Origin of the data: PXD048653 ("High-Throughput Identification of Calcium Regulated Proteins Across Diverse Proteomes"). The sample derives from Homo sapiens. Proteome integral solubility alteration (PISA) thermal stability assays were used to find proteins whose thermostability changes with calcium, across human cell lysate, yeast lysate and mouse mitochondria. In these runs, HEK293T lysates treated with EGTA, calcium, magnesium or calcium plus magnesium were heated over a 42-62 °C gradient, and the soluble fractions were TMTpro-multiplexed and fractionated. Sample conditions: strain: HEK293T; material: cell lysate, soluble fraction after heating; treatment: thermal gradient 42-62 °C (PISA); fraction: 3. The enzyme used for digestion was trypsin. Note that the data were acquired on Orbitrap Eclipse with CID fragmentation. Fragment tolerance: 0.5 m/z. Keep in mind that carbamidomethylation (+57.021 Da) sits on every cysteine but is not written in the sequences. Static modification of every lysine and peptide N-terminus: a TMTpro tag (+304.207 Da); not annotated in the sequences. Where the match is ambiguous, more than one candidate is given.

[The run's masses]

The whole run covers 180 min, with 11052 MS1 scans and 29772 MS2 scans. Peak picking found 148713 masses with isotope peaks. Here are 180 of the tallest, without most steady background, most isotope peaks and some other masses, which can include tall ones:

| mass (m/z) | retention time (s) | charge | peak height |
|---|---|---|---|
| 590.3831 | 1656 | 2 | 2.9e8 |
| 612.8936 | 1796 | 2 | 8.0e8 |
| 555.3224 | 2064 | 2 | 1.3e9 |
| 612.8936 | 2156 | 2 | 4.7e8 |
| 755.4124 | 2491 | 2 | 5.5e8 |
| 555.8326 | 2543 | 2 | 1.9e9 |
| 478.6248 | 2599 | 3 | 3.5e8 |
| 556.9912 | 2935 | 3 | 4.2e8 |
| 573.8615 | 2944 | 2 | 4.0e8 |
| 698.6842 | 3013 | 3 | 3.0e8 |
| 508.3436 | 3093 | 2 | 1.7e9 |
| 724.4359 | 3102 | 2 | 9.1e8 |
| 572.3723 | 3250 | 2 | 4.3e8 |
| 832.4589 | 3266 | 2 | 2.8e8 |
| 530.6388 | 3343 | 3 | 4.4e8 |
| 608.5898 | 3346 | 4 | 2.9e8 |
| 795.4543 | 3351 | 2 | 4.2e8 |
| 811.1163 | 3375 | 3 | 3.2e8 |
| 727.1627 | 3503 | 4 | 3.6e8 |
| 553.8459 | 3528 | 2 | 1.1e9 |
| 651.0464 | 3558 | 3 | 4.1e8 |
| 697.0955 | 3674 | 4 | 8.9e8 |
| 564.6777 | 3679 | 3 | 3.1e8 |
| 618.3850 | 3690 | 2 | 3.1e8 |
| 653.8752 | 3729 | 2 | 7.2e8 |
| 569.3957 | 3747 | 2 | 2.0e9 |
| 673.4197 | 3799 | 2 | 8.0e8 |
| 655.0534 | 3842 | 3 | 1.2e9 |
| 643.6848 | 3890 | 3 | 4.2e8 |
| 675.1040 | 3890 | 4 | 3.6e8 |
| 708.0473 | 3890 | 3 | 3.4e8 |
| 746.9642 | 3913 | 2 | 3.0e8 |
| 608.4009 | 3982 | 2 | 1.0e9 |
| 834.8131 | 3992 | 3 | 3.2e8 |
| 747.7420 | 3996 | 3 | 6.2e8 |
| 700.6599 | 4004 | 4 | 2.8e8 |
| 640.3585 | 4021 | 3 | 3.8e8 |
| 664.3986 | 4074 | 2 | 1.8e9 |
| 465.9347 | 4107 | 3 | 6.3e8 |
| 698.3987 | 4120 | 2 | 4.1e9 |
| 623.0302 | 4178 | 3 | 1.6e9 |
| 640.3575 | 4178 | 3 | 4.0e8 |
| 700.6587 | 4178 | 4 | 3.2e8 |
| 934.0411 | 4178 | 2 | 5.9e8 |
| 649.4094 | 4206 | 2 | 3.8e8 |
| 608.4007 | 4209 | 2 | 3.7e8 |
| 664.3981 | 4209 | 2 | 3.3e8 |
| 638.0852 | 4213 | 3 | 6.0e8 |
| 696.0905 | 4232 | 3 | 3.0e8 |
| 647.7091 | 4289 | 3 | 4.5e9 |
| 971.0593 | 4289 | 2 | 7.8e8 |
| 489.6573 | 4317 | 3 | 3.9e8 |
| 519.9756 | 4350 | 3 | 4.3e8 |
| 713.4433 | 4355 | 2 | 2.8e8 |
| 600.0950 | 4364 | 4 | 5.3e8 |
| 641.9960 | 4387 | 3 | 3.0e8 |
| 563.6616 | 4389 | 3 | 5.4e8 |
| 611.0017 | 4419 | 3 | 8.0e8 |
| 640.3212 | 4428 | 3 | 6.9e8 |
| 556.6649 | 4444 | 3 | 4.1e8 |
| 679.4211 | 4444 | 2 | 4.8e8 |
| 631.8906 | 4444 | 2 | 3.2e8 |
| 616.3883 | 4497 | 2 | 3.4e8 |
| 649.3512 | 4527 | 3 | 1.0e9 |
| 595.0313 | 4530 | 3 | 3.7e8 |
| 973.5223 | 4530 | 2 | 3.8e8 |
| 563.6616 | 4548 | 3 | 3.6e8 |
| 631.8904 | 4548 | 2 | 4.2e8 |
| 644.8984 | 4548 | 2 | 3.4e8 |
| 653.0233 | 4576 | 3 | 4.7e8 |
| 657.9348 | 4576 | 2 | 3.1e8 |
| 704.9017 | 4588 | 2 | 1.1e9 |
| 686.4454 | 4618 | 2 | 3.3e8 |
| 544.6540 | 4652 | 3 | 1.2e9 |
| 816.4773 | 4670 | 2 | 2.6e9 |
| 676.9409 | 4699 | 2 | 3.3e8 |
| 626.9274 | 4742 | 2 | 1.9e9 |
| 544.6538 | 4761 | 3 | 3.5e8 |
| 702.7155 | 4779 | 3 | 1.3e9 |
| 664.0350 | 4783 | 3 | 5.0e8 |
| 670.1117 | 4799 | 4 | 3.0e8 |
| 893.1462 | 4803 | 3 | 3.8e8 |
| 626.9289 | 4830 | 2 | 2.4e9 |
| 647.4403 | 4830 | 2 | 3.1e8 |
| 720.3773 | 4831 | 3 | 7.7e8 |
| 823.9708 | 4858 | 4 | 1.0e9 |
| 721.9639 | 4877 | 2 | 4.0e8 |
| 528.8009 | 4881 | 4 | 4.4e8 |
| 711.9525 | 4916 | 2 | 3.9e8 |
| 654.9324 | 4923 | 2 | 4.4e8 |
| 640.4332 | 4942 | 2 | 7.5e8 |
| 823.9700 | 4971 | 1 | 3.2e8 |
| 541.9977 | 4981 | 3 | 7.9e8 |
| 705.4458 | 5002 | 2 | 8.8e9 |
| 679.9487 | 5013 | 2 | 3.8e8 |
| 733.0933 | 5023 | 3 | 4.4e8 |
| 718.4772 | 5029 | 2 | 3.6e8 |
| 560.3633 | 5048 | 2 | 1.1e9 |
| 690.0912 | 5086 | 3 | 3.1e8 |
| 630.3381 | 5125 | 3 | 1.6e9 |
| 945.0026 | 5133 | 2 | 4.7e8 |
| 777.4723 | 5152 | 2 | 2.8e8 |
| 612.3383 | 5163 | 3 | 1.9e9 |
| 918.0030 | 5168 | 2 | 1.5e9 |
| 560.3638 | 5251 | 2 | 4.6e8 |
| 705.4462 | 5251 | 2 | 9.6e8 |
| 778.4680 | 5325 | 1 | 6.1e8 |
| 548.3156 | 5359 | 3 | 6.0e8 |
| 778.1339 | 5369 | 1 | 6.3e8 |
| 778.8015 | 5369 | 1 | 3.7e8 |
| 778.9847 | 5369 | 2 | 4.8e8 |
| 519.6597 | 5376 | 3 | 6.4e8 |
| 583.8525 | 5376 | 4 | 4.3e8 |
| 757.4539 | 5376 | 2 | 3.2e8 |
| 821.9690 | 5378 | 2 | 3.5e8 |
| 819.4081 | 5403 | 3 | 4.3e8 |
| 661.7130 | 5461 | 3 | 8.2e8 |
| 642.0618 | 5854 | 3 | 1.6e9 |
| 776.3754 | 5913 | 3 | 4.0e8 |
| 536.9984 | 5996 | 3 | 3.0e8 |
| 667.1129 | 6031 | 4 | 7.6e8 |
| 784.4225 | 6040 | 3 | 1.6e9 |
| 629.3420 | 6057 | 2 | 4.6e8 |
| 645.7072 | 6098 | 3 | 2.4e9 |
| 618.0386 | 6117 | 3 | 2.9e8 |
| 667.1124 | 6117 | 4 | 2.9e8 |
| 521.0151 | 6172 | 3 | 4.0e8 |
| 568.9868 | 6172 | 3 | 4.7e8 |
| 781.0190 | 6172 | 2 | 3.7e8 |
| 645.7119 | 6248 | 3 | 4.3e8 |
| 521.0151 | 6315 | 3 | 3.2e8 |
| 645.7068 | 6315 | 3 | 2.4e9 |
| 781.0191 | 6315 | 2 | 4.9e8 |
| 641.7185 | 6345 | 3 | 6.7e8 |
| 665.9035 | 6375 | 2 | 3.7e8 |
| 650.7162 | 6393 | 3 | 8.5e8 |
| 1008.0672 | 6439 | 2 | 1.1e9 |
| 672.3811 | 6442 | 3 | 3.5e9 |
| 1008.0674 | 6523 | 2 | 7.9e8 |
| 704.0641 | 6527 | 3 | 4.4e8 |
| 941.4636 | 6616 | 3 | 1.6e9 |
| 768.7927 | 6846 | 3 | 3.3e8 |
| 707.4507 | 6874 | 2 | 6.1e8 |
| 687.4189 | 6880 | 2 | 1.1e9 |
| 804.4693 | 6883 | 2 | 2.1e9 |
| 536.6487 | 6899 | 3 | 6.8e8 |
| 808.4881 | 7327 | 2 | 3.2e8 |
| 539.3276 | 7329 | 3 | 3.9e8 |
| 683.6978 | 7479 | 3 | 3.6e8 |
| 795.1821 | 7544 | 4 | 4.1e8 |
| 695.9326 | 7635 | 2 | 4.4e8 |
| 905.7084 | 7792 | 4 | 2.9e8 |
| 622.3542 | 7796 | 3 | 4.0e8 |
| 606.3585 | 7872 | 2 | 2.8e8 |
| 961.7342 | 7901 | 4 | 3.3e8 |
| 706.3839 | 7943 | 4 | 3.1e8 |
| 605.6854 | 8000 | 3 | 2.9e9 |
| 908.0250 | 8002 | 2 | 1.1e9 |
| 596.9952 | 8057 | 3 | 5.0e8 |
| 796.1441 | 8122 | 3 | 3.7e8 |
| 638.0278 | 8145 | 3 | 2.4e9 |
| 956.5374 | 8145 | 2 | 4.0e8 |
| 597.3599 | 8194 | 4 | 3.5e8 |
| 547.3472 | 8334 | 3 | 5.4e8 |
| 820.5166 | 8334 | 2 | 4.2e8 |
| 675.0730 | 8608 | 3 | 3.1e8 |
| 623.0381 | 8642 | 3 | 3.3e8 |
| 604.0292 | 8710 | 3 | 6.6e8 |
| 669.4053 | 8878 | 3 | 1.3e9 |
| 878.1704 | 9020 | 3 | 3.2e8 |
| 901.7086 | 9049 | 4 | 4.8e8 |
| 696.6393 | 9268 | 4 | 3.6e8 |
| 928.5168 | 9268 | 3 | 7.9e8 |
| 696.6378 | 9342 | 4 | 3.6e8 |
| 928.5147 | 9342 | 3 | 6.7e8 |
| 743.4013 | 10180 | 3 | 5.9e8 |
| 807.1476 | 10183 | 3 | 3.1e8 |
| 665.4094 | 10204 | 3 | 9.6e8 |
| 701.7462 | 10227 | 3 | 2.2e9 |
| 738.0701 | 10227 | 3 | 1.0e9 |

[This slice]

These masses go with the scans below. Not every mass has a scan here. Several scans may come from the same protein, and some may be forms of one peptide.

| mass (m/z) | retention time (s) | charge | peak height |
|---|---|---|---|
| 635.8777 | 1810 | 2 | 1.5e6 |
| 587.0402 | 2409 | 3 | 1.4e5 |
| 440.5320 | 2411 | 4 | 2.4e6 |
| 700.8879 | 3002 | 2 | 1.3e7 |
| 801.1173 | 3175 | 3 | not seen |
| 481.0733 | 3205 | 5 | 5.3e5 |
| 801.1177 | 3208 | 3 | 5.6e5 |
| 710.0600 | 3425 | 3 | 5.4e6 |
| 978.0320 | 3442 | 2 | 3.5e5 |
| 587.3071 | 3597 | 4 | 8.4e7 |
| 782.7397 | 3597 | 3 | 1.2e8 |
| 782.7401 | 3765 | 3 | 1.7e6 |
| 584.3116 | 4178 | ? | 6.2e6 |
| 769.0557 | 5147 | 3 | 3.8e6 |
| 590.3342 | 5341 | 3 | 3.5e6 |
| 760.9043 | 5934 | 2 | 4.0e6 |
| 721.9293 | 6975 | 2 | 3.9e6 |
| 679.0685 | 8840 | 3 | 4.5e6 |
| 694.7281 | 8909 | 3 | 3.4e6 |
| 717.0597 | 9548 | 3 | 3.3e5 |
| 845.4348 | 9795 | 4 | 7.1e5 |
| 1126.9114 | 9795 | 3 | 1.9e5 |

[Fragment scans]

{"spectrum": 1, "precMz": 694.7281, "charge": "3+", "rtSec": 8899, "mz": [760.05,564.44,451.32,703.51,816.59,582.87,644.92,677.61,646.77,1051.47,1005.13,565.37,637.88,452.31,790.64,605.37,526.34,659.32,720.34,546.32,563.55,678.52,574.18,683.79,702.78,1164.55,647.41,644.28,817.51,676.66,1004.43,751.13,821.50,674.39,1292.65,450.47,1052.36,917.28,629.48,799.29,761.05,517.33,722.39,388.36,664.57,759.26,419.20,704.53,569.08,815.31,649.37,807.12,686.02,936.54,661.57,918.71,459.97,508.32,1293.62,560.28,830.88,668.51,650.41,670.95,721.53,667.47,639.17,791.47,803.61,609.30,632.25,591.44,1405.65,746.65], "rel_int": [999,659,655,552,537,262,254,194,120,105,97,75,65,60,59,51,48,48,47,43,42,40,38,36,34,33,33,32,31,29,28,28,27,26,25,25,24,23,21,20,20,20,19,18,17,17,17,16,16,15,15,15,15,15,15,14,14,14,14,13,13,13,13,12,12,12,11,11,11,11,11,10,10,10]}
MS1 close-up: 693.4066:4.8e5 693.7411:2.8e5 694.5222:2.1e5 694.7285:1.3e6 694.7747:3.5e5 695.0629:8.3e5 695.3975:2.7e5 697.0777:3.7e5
Potential peptides:
1. NWSEDDLQLLIK (confident, 99%)
Labelled peaks: 451.32 [y1], 452.31 [y1+i], 526.34 [b6^2], 564.44 [y2], 565.37 [y2+i], 582.87 [b7^2], 605.37 [b2], 637.88 [b8-H2O^2], 646.77 [b8^2], 674.39 [b3-H2O], 677.61 [y3], 678.52 [y3+i], 703.51 [b9^2], 760.05 [b10^2], 790.64 [y4], 791.47 [y4+i], 816.59 [b11^2], 821.50 [b4], 1051.47 [b6], 1052.36 [b6+i], 1164.55 [b7], 1292.65 [b8], 1293.62 [b8+i]

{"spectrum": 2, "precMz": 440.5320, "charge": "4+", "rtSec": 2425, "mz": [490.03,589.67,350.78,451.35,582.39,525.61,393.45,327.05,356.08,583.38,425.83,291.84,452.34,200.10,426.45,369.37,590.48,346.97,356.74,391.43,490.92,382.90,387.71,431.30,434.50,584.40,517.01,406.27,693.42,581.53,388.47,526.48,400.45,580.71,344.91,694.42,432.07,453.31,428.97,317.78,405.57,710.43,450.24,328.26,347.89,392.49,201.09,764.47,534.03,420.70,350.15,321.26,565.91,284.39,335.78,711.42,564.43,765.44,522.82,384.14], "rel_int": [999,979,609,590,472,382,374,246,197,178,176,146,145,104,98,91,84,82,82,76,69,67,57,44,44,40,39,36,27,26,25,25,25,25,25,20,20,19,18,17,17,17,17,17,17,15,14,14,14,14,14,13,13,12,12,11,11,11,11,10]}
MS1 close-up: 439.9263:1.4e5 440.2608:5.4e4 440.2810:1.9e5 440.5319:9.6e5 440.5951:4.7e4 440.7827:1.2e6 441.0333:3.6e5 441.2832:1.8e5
Potential peptides:
1. KLQAQMK (confident, 99%)
Labelled peaks: 291.84 [y2^2], 356.08 [y3^2], 369.37 [b1^2], 391.43 [y4^2], 425.83 [b2^2], 451.35 [y1], 452.34 [y1+i], 490.03 [b3^2], 525.61 [b4^2], 582.39 [y2], 583.38 [y2+i], 589.67 [b5^2], 693.42 [y3-NH3]

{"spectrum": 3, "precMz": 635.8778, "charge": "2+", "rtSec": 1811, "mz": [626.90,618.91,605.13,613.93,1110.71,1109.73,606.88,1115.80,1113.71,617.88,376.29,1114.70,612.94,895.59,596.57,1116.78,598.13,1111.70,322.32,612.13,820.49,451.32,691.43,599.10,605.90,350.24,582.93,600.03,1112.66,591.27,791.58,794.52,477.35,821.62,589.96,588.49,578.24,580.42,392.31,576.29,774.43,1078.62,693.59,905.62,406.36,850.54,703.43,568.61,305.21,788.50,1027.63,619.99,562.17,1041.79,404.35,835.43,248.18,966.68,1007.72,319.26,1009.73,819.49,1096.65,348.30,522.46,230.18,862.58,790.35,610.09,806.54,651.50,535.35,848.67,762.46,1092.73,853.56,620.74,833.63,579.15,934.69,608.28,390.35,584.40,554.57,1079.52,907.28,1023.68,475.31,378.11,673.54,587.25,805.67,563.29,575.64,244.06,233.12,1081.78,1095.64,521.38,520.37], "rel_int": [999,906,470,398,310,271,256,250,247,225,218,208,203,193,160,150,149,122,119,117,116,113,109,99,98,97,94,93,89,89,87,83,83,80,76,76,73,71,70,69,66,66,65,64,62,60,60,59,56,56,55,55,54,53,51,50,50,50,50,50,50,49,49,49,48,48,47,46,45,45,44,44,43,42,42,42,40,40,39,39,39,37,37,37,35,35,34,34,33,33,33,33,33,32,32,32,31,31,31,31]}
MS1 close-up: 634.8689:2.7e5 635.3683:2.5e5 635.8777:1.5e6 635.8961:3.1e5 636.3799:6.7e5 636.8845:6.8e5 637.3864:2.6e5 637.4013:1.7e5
Potential peptides: unknown

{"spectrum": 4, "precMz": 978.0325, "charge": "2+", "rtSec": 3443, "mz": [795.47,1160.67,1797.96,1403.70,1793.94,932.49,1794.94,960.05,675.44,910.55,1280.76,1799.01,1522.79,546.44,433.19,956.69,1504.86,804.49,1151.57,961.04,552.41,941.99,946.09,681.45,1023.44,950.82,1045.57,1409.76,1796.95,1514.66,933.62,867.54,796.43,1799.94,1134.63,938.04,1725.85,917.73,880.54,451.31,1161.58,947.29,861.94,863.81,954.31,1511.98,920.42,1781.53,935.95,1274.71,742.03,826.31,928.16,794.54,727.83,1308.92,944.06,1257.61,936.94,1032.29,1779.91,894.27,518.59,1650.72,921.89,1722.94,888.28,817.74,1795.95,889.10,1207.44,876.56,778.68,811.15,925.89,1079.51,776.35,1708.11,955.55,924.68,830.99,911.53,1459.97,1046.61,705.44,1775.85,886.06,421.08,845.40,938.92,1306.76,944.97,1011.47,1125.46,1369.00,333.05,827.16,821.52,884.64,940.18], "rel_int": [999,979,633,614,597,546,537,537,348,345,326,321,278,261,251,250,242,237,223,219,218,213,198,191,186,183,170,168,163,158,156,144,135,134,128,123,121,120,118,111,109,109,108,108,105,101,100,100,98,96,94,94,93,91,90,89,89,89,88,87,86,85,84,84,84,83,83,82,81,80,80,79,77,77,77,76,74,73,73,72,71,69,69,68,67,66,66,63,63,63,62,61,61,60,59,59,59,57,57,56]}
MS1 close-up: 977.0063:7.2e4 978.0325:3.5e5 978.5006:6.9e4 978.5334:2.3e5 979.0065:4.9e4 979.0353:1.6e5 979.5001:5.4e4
Potential peptides:
1. QLEEQLDNETK (confident, 99%)
Labelled peaks: 433.19 [b1], 451.31 [y1], 546.44 [b2], 552.41 [y2], 675.44 [b3], 681.45 [y3], 705.44 [y9^2], 776.35 [a4], 795.47 [y4], 796.43 [y4+i], 804.49 [b4], 910.55 [y5], 911.53 [y5+i], 932.49 [b5], 933.62 [b5+i], 1045.57 [b6], 1046.61 [b6+i], 1134.63 [y7-NH3], 1151.57 [y7], 1160.67 [b7], 1161.58 [b7+i], 1257.61 [b8-NH3], 1274.71 [b8], 1280.76 [y8], 1403.70 [b9], 1409.76 [y9], 1504.86 [b10 or y10-H2O], 1522.79 [y10]

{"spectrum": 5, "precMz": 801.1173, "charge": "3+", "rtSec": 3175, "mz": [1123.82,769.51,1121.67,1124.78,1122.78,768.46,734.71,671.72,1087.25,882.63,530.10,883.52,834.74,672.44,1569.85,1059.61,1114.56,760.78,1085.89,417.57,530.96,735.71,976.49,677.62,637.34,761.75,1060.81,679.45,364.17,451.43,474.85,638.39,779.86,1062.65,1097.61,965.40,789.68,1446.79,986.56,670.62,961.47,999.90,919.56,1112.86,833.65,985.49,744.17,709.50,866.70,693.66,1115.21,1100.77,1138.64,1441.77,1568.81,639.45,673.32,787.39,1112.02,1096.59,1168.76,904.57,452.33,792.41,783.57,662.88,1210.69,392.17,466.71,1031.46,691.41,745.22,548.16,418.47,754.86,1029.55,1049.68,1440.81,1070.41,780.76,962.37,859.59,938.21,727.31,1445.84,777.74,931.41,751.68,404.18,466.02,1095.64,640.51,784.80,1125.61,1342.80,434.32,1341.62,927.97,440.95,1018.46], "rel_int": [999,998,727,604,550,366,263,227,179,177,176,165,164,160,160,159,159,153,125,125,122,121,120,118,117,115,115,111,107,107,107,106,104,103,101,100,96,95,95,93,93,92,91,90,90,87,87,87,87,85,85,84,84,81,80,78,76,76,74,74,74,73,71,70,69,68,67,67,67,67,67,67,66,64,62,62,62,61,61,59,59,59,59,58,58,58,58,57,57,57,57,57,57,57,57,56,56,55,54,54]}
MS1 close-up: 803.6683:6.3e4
Potential peptides:
1. VKPEEMMDERPK (probable, 90%)
Labelled peaks: 434.32 [y1-NH3], 451.43 [y1], 474.85 [y5^2], 670.62 [y8^2], 727.31 [b7^2], 734.71 [y9^2], 783.57 [y10^2], 833.65 [y4], 976.49 [b11^2], 999.90 [y11^2], 1062.65 [b4], 1210.69 [y7], 1568.81 [b8]

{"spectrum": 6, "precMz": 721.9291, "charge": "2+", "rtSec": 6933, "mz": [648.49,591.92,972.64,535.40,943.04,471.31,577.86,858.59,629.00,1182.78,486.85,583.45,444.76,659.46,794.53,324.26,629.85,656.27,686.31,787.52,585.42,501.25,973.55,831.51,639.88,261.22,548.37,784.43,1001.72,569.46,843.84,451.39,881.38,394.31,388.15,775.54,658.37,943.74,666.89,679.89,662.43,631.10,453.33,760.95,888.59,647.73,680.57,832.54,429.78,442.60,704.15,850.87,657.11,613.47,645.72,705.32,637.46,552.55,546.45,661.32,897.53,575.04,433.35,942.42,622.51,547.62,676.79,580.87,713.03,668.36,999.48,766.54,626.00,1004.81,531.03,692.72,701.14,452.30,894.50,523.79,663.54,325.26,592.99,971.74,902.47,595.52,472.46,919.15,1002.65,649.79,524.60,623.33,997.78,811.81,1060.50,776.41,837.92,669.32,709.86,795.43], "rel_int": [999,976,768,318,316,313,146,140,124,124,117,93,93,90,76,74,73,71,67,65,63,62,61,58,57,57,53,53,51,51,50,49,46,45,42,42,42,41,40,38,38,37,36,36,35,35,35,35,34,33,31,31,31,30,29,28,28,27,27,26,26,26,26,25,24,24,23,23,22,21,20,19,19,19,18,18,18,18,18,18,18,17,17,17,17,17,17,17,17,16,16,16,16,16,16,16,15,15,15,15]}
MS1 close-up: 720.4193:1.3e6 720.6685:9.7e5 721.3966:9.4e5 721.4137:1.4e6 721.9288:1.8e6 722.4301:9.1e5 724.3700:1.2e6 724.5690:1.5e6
Potential peptides:
1. QLLQANPILE (confident, 98%)
Labelled peaks: 261.22 [y2], 433.35 [b1], 453.33 [y4-H2O], 471.31 [y4], 472.46 [y4+i], 546.45 [b2], 585.42 [y5], 659.46 [b3], 784.43 [y7], 787.52 [b4], 858.59 [b5], 897.53 [y8], 972.64 [b6], 973.55 [b6+i], 1182.78 [b8]

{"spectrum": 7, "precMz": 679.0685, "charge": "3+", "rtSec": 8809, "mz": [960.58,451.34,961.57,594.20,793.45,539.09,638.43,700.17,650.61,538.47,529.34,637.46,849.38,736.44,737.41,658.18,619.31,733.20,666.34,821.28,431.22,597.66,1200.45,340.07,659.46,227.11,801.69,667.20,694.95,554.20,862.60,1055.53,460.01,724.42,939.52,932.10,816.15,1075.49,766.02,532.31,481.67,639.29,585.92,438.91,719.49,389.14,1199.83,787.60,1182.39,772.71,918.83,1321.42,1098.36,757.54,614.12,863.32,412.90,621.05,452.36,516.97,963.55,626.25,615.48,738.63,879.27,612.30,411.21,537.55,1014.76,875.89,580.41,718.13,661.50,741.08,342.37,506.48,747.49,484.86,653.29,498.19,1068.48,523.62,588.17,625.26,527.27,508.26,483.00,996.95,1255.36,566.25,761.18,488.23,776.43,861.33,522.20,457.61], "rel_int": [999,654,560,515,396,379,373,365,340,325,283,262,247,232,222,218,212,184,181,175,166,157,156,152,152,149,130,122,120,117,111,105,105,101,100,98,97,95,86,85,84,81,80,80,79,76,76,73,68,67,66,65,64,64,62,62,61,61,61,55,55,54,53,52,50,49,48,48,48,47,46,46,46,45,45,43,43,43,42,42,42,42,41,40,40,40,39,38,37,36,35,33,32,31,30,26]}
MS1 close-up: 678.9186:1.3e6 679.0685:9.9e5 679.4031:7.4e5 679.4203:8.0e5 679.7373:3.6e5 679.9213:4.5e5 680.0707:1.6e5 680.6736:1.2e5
Potential peptides:
1. LSLQDVPELVDAK (confident, 99%)
Labelled peaks: 431.22 [b5^2], 451.34 [y1], 452.36 [y1+i], 529.34 [b7^2 or y7-H2O^2], 538.47 [y7^2], 594.20 [b8^2], 619.31 [y3-H2O], 637.46 [y3], 650.61 [b9^2], 700.17 [b10^2], 719.49 [y4-NH3], 736.44 [y4], 766.02 [y11^2], 960.58 [b6], 961.57 [b6+i]

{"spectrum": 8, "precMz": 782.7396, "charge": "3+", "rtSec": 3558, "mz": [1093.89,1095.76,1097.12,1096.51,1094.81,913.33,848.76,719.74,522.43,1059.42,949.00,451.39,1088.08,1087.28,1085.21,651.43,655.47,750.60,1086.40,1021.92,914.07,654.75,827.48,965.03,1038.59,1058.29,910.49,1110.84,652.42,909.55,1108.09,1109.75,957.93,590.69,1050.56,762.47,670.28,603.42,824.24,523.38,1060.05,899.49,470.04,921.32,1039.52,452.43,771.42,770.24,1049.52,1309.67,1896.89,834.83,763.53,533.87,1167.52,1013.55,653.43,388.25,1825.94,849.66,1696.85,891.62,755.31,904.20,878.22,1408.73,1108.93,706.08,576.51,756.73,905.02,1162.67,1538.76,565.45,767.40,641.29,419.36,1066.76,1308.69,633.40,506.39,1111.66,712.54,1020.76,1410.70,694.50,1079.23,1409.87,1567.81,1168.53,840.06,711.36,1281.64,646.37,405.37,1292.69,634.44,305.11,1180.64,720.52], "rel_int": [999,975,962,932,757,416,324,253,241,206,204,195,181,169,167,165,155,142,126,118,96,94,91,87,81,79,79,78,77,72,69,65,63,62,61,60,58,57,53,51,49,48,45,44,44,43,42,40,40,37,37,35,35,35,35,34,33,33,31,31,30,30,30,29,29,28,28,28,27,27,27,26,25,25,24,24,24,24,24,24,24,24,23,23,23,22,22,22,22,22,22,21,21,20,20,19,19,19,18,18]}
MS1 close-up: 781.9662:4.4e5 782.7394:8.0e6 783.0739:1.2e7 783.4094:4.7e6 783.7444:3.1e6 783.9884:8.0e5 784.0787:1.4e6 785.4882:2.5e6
Potential peptides:
1. NSFREQLEEEEEAK (confident, 99%)
Labelled peaks: 419.36 [b1], 451.39 [y1], 452.43 [y1+i], 506.39 [b2], 522.43 [y2], 523.38 [y2+i], 533.87 [b6^2], 633.40 [y3-H2O], 651.43 [y3], 652.42 [y3+i], 654.75 [b8^2], 719.74 [b9^2], 762.47 [y4-H2O], 848.76 [b11^2], 891.62 [y5-H2O], 909.55 [y5], 913.33 [b12^2], 1038.59 [y6], 1039.52 [y6+i], 1066.76 [b6], 1167.52 [y7], 1168.53 [y7+i], 1308.69 [b8], 1408.73 [y9], 1409.87 [y9+i]

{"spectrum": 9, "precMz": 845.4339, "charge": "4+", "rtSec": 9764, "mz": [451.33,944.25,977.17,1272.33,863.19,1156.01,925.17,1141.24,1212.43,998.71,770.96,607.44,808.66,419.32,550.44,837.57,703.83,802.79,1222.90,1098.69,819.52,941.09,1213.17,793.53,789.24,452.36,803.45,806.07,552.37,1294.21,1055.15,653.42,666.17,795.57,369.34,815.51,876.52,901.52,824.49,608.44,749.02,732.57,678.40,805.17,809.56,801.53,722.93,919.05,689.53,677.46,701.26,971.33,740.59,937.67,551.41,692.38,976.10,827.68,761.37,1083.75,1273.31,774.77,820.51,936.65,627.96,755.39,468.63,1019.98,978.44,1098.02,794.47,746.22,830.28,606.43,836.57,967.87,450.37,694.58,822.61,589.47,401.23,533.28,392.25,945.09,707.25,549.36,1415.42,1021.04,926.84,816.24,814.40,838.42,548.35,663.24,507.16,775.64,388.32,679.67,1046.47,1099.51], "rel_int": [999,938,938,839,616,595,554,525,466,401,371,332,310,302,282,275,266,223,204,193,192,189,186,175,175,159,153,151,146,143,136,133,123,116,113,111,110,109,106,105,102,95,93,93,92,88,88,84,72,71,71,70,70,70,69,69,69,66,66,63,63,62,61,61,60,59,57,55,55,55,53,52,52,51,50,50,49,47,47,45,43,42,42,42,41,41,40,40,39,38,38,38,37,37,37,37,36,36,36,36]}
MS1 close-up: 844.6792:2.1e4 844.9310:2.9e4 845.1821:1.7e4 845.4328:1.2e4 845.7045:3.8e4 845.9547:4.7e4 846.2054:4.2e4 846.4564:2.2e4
Potential peptides:
1. AEDGSVIDYELIDQDARDLYDAGVK (confident, 99%)
Labelled peaks: 451.33 [y1], 452.36 [y1+i], 550.44 [y2], 551.41 [y2+i], 552.37 [y12^3], 589.47 [y3-H2O], 607.44 [y3], 608.44 [y3+i], 666.17 [y15^3], 677.46 [b4], 678.40 [y4], 749.02 [b11^2], 793.53 [y5], 794.47 [y5+i], 863.19 [b13^2], 876.52 [y13-H2O^2], 901.52 [y21^3], 998.71 [y15^2], 1019.98 [b16^2], 1098.02 [b17^2], 1156.01 [b18^2], 1212.43 [b19^2]

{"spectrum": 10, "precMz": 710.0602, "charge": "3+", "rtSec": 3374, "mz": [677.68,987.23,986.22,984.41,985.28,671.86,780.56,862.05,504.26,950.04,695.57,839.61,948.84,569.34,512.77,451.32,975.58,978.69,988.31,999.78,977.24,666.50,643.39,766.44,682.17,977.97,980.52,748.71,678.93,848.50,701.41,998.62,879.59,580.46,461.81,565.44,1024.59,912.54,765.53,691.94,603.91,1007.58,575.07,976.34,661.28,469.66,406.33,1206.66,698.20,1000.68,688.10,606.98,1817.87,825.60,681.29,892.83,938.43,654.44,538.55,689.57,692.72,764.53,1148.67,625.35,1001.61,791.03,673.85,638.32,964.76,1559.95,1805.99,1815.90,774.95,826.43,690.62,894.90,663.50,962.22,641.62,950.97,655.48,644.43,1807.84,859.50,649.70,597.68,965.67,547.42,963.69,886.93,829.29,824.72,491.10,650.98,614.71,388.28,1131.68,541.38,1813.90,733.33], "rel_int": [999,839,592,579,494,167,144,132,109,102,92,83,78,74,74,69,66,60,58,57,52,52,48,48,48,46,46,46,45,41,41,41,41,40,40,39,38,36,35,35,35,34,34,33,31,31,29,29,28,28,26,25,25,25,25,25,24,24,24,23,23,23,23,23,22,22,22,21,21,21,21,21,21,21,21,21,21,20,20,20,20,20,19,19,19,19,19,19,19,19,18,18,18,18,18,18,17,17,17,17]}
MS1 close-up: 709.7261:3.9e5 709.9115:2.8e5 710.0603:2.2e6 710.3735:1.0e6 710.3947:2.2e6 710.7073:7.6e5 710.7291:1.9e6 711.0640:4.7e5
Potential peptides:
1. TYPVNTPERWEK (probable, 90%)
Labelled peaks: 406.33 [b1], 451.32 [y1], 569.34 [b2], 580.46 [y2], 603.91 [b8^2], 625.35 [y7^2], 638.32 [a3], 666.50 [b3], 765.53 [b4], 766.44 [y3], 774.95 [b10^2], 780.56 [y10^2], 839.61 [b11^2], 862.05 [y11^2], 879.59 [b5], 980.52 [b6], 1148.67 [y6], 1206.66 [b8], 1559.95 [y10]

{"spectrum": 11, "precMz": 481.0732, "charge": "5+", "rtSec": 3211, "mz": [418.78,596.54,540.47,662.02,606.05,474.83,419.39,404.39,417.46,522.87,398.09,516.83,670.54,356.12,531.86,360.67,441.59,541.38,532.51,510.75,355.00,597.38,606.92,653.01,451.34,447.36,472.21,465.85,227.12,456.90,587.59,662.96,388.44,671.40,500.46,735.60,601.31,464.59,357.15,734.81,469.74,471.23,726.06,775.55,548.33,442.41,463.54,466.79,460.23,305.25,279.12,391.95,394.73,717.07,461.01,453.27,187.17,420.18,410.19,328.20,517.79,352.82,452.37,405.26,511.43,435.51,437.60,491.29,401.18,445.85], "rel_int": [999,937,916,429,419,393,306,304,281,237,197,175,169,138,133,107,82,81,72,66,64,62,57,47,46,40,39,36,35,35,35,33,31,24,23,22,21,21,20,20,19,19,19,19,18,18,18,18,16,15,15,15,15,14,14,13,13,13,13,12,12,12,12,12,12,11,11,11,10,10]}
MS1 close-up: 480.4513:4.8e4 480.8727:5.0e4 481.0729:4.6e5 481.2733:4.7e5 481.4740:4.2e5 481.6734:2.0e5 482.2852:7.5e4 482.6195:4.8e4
The same neutral mass as scan 5, in a different charge state. Recurring here: scan 5's y1, y5^2, y8^2 and y9^2.
Potential peptides:
1. VKPEEMMDERPK (confident, 99%)
Labelled peaks: 360.67 [y6^3], 404.39 [b1 or y7^3], 417.46 [y4^2], 418.78 [b2^2], 451.34 [y1], 452.37 [y1+i], 474.83 [y5^2], 516.83 [y10-H2O^3], 522.87 [y10^3 or b4-H2O^2], 531.86 [b4^2 or y6-NH3^2], 540.47 [y6^2], 596.54 [b5^2], 606.05 [y7^2], 662.02 [b6^2], 670.54 [y8^2], 734.81 [y9^2]

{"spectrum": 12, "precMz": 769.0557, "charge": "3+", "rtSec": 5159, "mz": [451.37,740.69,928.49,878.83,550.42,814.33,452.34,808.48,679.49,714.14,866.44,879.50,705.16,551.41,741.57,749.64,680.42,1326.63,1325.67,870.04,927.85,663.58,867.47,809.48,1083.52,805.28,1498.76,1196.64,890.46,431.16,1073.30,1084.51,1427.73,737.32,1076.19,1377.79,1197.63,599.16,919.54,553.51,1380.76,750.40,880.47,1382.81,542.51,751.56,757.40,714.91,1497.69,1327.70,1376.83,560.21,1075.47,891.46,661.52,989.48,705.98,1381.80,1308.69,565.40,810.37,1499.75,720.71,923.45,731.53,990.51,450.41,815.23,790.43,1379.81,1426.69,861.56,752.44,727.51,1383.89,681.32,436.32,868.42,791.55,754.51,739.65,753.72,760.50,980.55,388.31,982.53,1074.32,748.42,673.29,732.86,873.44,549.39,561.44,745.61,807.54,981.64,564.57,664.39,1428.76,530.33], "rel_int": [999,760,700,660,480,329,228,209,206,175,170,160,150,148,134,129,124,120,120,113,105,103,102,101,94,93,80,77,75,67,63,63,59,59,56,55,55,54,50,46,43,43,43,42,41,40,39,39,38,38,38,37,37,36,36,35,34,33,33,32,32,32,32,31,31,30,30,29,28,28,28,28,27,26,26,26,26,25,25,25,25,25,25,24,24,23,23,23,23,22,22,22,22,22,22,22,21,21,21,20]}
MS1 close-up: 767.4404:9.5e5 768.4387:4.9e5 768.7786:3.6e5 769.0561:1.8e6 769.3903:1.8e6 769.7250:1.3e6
Potential peptides:
1. MEDSVGCLETAEEVK (confident, 99%)
Labelled peaks: 436.32 [b1], 451.37 [y1], 452.34 [y1+i], 550.42 [y2], 551.41 [y2+i], 565.40 [b2], 663.58 [b9^2], 679.49 [y3], 705.16 [b10-H2O^2], 714.14 [b10^2], 740.69 [b11-H2O^2], 749.64 [b11^2], 808.48 [y4], 809.48 [y4+i], 814.33 [b12^2], 861.56 [y5-H2O], 866.44 [b5], 867.47 [b5+i], 878.83 [b13^2], 879.50 [y5], 880.47 [y5+i], 923.45 [b6], 927.85 [b14^2], 980.55 [y6], 1083.52 [b7], 1084.51 [b7+i], 1196.64 [b8], 1197.63 [b8+i], 1325.67 [b9], 1326.63 [b9+i], 1382.81 [y9], 1383.89 [y9+i], 1426.69 [b10], 1497.69 [b11]

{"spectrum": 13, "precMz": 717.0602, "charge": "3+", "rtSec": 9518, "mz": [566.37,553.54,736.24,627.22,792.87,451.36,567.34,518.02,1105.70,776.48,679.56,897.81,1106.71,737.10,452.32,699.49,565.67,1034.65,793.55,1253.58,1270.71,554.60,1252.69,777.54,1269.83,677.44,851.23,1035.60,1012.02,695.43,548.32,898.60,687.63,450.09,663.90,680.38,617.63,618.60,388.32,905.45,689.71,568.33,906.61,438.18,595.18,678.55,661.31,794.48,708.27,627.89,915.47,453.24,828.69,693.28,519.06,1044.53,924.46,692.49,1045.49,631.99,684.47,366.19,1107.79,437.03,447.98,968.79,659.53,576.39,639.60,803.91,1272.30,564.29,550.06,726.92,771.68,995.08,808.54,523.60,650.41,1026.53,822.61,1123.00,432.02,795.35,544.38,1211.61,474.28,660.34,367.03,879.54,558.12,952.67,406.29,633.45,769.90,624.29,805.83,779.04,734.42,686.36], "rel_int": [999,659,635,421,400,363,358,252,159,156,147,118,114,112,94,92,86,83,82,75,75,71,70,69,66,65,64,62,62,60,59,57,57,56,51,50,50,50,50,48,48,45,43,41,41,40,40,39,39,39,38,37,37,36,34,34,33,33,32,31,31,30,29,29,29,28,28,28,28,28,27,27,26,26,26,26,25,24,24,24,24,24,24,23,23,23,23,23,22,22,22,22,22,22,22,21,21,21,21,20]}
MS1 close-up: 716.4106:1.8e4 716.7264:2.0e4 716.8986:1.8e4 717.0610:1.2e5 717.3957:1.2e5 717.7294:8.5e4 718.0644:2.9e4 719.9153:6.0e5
Potential peptides:
1. TGTLVEEAFW(diox)IDK (probable, 90%)
Labelled peaks: 406.29 [b1], 451.36 [y1], 452.32 [y1+i], 518.02 [b7^2], 553.54 [b8^2], 564.29 [b3], 566.37 [y2], 567.34 [y2+i], 627.22 [b9^2], 677.44 [b4], 679.56 [y3], 680.38 [y3+i], 736.24 [b10^2], 776.48 [b5], 777.54 [b5+i], 792.87 [b11^2], 793.55 [y10^2], 879.54 [y4-H2O], 1034.65 [b7], 1035.60 [b7+i], 1044.53 [y5], 1105.70 [b8], 1106.71 [b8+i], 1252.69 [b9]

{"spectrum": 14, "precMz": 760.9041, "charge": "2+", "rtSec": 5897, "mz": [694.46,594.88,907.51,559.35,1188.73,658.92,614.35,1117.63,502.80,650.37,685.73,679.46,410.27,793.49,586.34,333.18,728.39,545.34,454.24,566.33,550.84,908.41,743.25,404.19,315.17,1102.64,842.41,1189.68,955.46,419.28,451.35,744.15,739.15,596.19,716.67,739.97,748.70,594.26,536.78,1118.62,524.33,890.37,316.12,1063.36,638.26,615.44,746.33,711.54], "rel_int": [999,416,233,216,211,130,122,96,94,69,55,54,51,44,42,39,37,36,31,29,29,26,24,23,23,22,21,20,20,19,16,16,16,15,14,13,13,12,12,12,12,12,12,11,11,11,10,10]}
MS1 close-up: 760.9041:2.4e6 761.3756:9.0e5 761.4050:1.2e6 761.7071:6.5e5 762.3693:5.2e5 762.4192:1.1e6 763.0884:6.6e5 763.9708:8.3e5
Potential peptides:
1. NFINNPLAQAD (confident, 99%)
Labelled peaks: 315.17 [y3-H2O], 333.18 [y3], 404.19 [y4], 566.33 [b2], 614.35 [y6], 615.44 [y6+i], 679.46 [b3], 728.39 [y7], 793.49 [b4], 842.41 [y8], 907.51 [b5], 908.41 [b5+i], 1102.64 [y10], 1117.63 [b7], 1118.62 [b7+i], 1188.73 [b8], 1189.68 [b8+i]

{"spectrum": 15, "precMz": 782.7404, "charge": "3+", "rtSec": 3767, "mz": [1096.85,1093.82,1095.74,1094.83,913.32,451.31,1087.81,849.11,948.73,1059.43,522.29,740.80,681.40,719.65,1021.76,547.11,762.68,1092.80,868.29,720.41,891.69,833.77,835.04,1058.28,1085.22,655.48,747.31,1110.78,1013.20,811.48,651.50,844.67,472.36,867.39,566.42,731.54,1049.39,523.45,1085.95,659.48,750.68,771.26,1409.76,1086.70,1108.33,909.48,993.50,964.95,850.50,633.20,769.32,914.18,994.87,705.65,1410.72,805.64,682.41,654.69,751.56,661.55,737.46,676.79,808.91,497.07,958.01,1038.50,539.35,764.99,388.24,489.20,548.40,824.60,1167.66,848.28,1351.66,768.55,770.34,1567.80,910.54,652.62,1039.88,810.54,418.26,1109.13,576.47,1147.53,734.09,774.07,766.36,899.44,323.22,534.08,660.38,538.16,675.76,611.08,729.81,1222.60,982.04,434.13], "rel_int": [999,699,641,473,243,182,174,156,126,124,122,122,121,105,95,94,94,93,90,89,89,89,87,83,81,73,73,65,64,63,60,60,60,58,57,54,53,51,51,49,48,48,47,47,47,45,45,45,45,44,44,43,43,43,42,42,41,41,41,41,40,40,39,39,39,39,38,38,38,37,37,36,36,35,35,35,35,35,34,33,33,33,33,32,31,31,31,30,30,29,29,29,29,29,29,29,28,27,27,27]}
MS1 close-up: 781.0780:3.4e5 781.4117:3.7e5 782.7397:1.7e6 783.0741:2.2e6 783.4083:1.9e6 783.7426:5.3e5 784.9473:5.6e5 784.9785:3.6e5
The same precursor as scan 8, but 3 min later. The peaks in common include scan 8's b9^2, b12^2, y1, y2, y3, y5, y6 and y7.
Potential peptides:
1. NSFREQLEEEEEAK (probable, 90%)
Labelled peaks: 451.31 [y1], 522.29 [y2], 523.45 [y2+i], 651.50 [y3], 652.62 [y3+i], 719.65 [b9^2], 909.48 [y5], 913.32 [b12^2], 948.73 [b13^2], 1038.50 [y6], 1167.66 [y7]

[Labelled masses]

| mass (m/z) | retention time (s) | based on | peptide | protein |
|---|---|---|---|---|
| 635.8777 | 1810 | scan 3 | no label | - |
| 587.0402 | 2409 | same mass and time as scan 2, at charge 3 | KLQAQMK | MYH9 (or a close relative) |
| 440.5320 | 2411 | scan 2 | KLQAQMK | MYH9 (or a close relative) |
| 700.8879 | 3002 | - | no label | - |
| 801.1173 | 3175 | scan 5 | VKPEEMMDERPK | ACIN1 |
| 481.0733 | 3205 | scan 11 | VKPEEMMDERPK | ACIN1 |
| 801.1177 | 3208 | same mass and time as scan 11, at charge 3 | VKPEEMMDERPK | ACIN1 |
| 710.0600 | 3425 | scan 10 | TYPVNTPERWEK | DNAJC2 |
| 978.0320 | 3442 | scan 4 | QLEEQLDNETK | MYH9 |
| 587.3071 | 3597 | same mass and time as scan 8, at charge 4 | NSFREQLEEEEEAK | MYH9 |
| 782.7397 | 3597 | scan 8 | NSFREQLEEEEEAK | MYH9 |
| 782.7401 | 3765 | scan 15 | NSFREQLEEEEEAK | MYH9 |
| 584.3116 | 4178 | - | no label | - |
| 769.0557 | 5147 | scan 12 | MEDSVGCLETAEEVK | MYH9 |
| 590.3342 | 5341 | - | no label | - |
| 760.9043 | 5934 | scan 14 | NFINNPLAQAD | MYH9 |
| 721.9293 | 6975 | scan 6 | QLLQANPILE | MYH9 (or a close relative) |
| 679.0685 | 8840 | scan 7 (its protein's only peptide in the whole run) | LSLQDVPELVDAK | RFLNB (rests on one peptide) |
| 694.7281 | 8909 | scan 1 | NWSEDDLQLLIK | DNAJC2 |
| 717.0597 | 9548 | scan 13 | TGTLVEEAFW(diox)IDK | ACIN1 |
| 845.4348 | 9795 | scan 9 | AEDGSVIDYELIDQDARDLYDAGVK | ANXA2 |
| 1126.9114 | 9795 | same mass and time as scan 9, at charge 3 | AEDGSVIDYELIDQDARDLYDAGVK | ANXA2 |

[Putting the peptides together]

- Scans 1 and 10: 2 peptides of DnaJ homolog subfamily C member 2 (DNAJC2, Q99543). These scans cover residues 453-464 and 568-579 of its 621 residues.
- Scans 2, 4, 6, 8, 12, 14 and 15: 6 peptides of Myosin-9 (MYH9, P35579). These scans cover residues 15-25, 210-219, 1339-1352, 1373-1387, 1642-1648 and 1818-1828 of its 1960 residues. 2 of the peptides could also come from a close relative.
- Scans 5, 11 and 13: 2 peptides of Apoptotic chromatin condensation inducer in the nucleus (ACIN1, Q9UKV3). These scans cover residues 314-325 and 1035-1047 of its 1341 residues.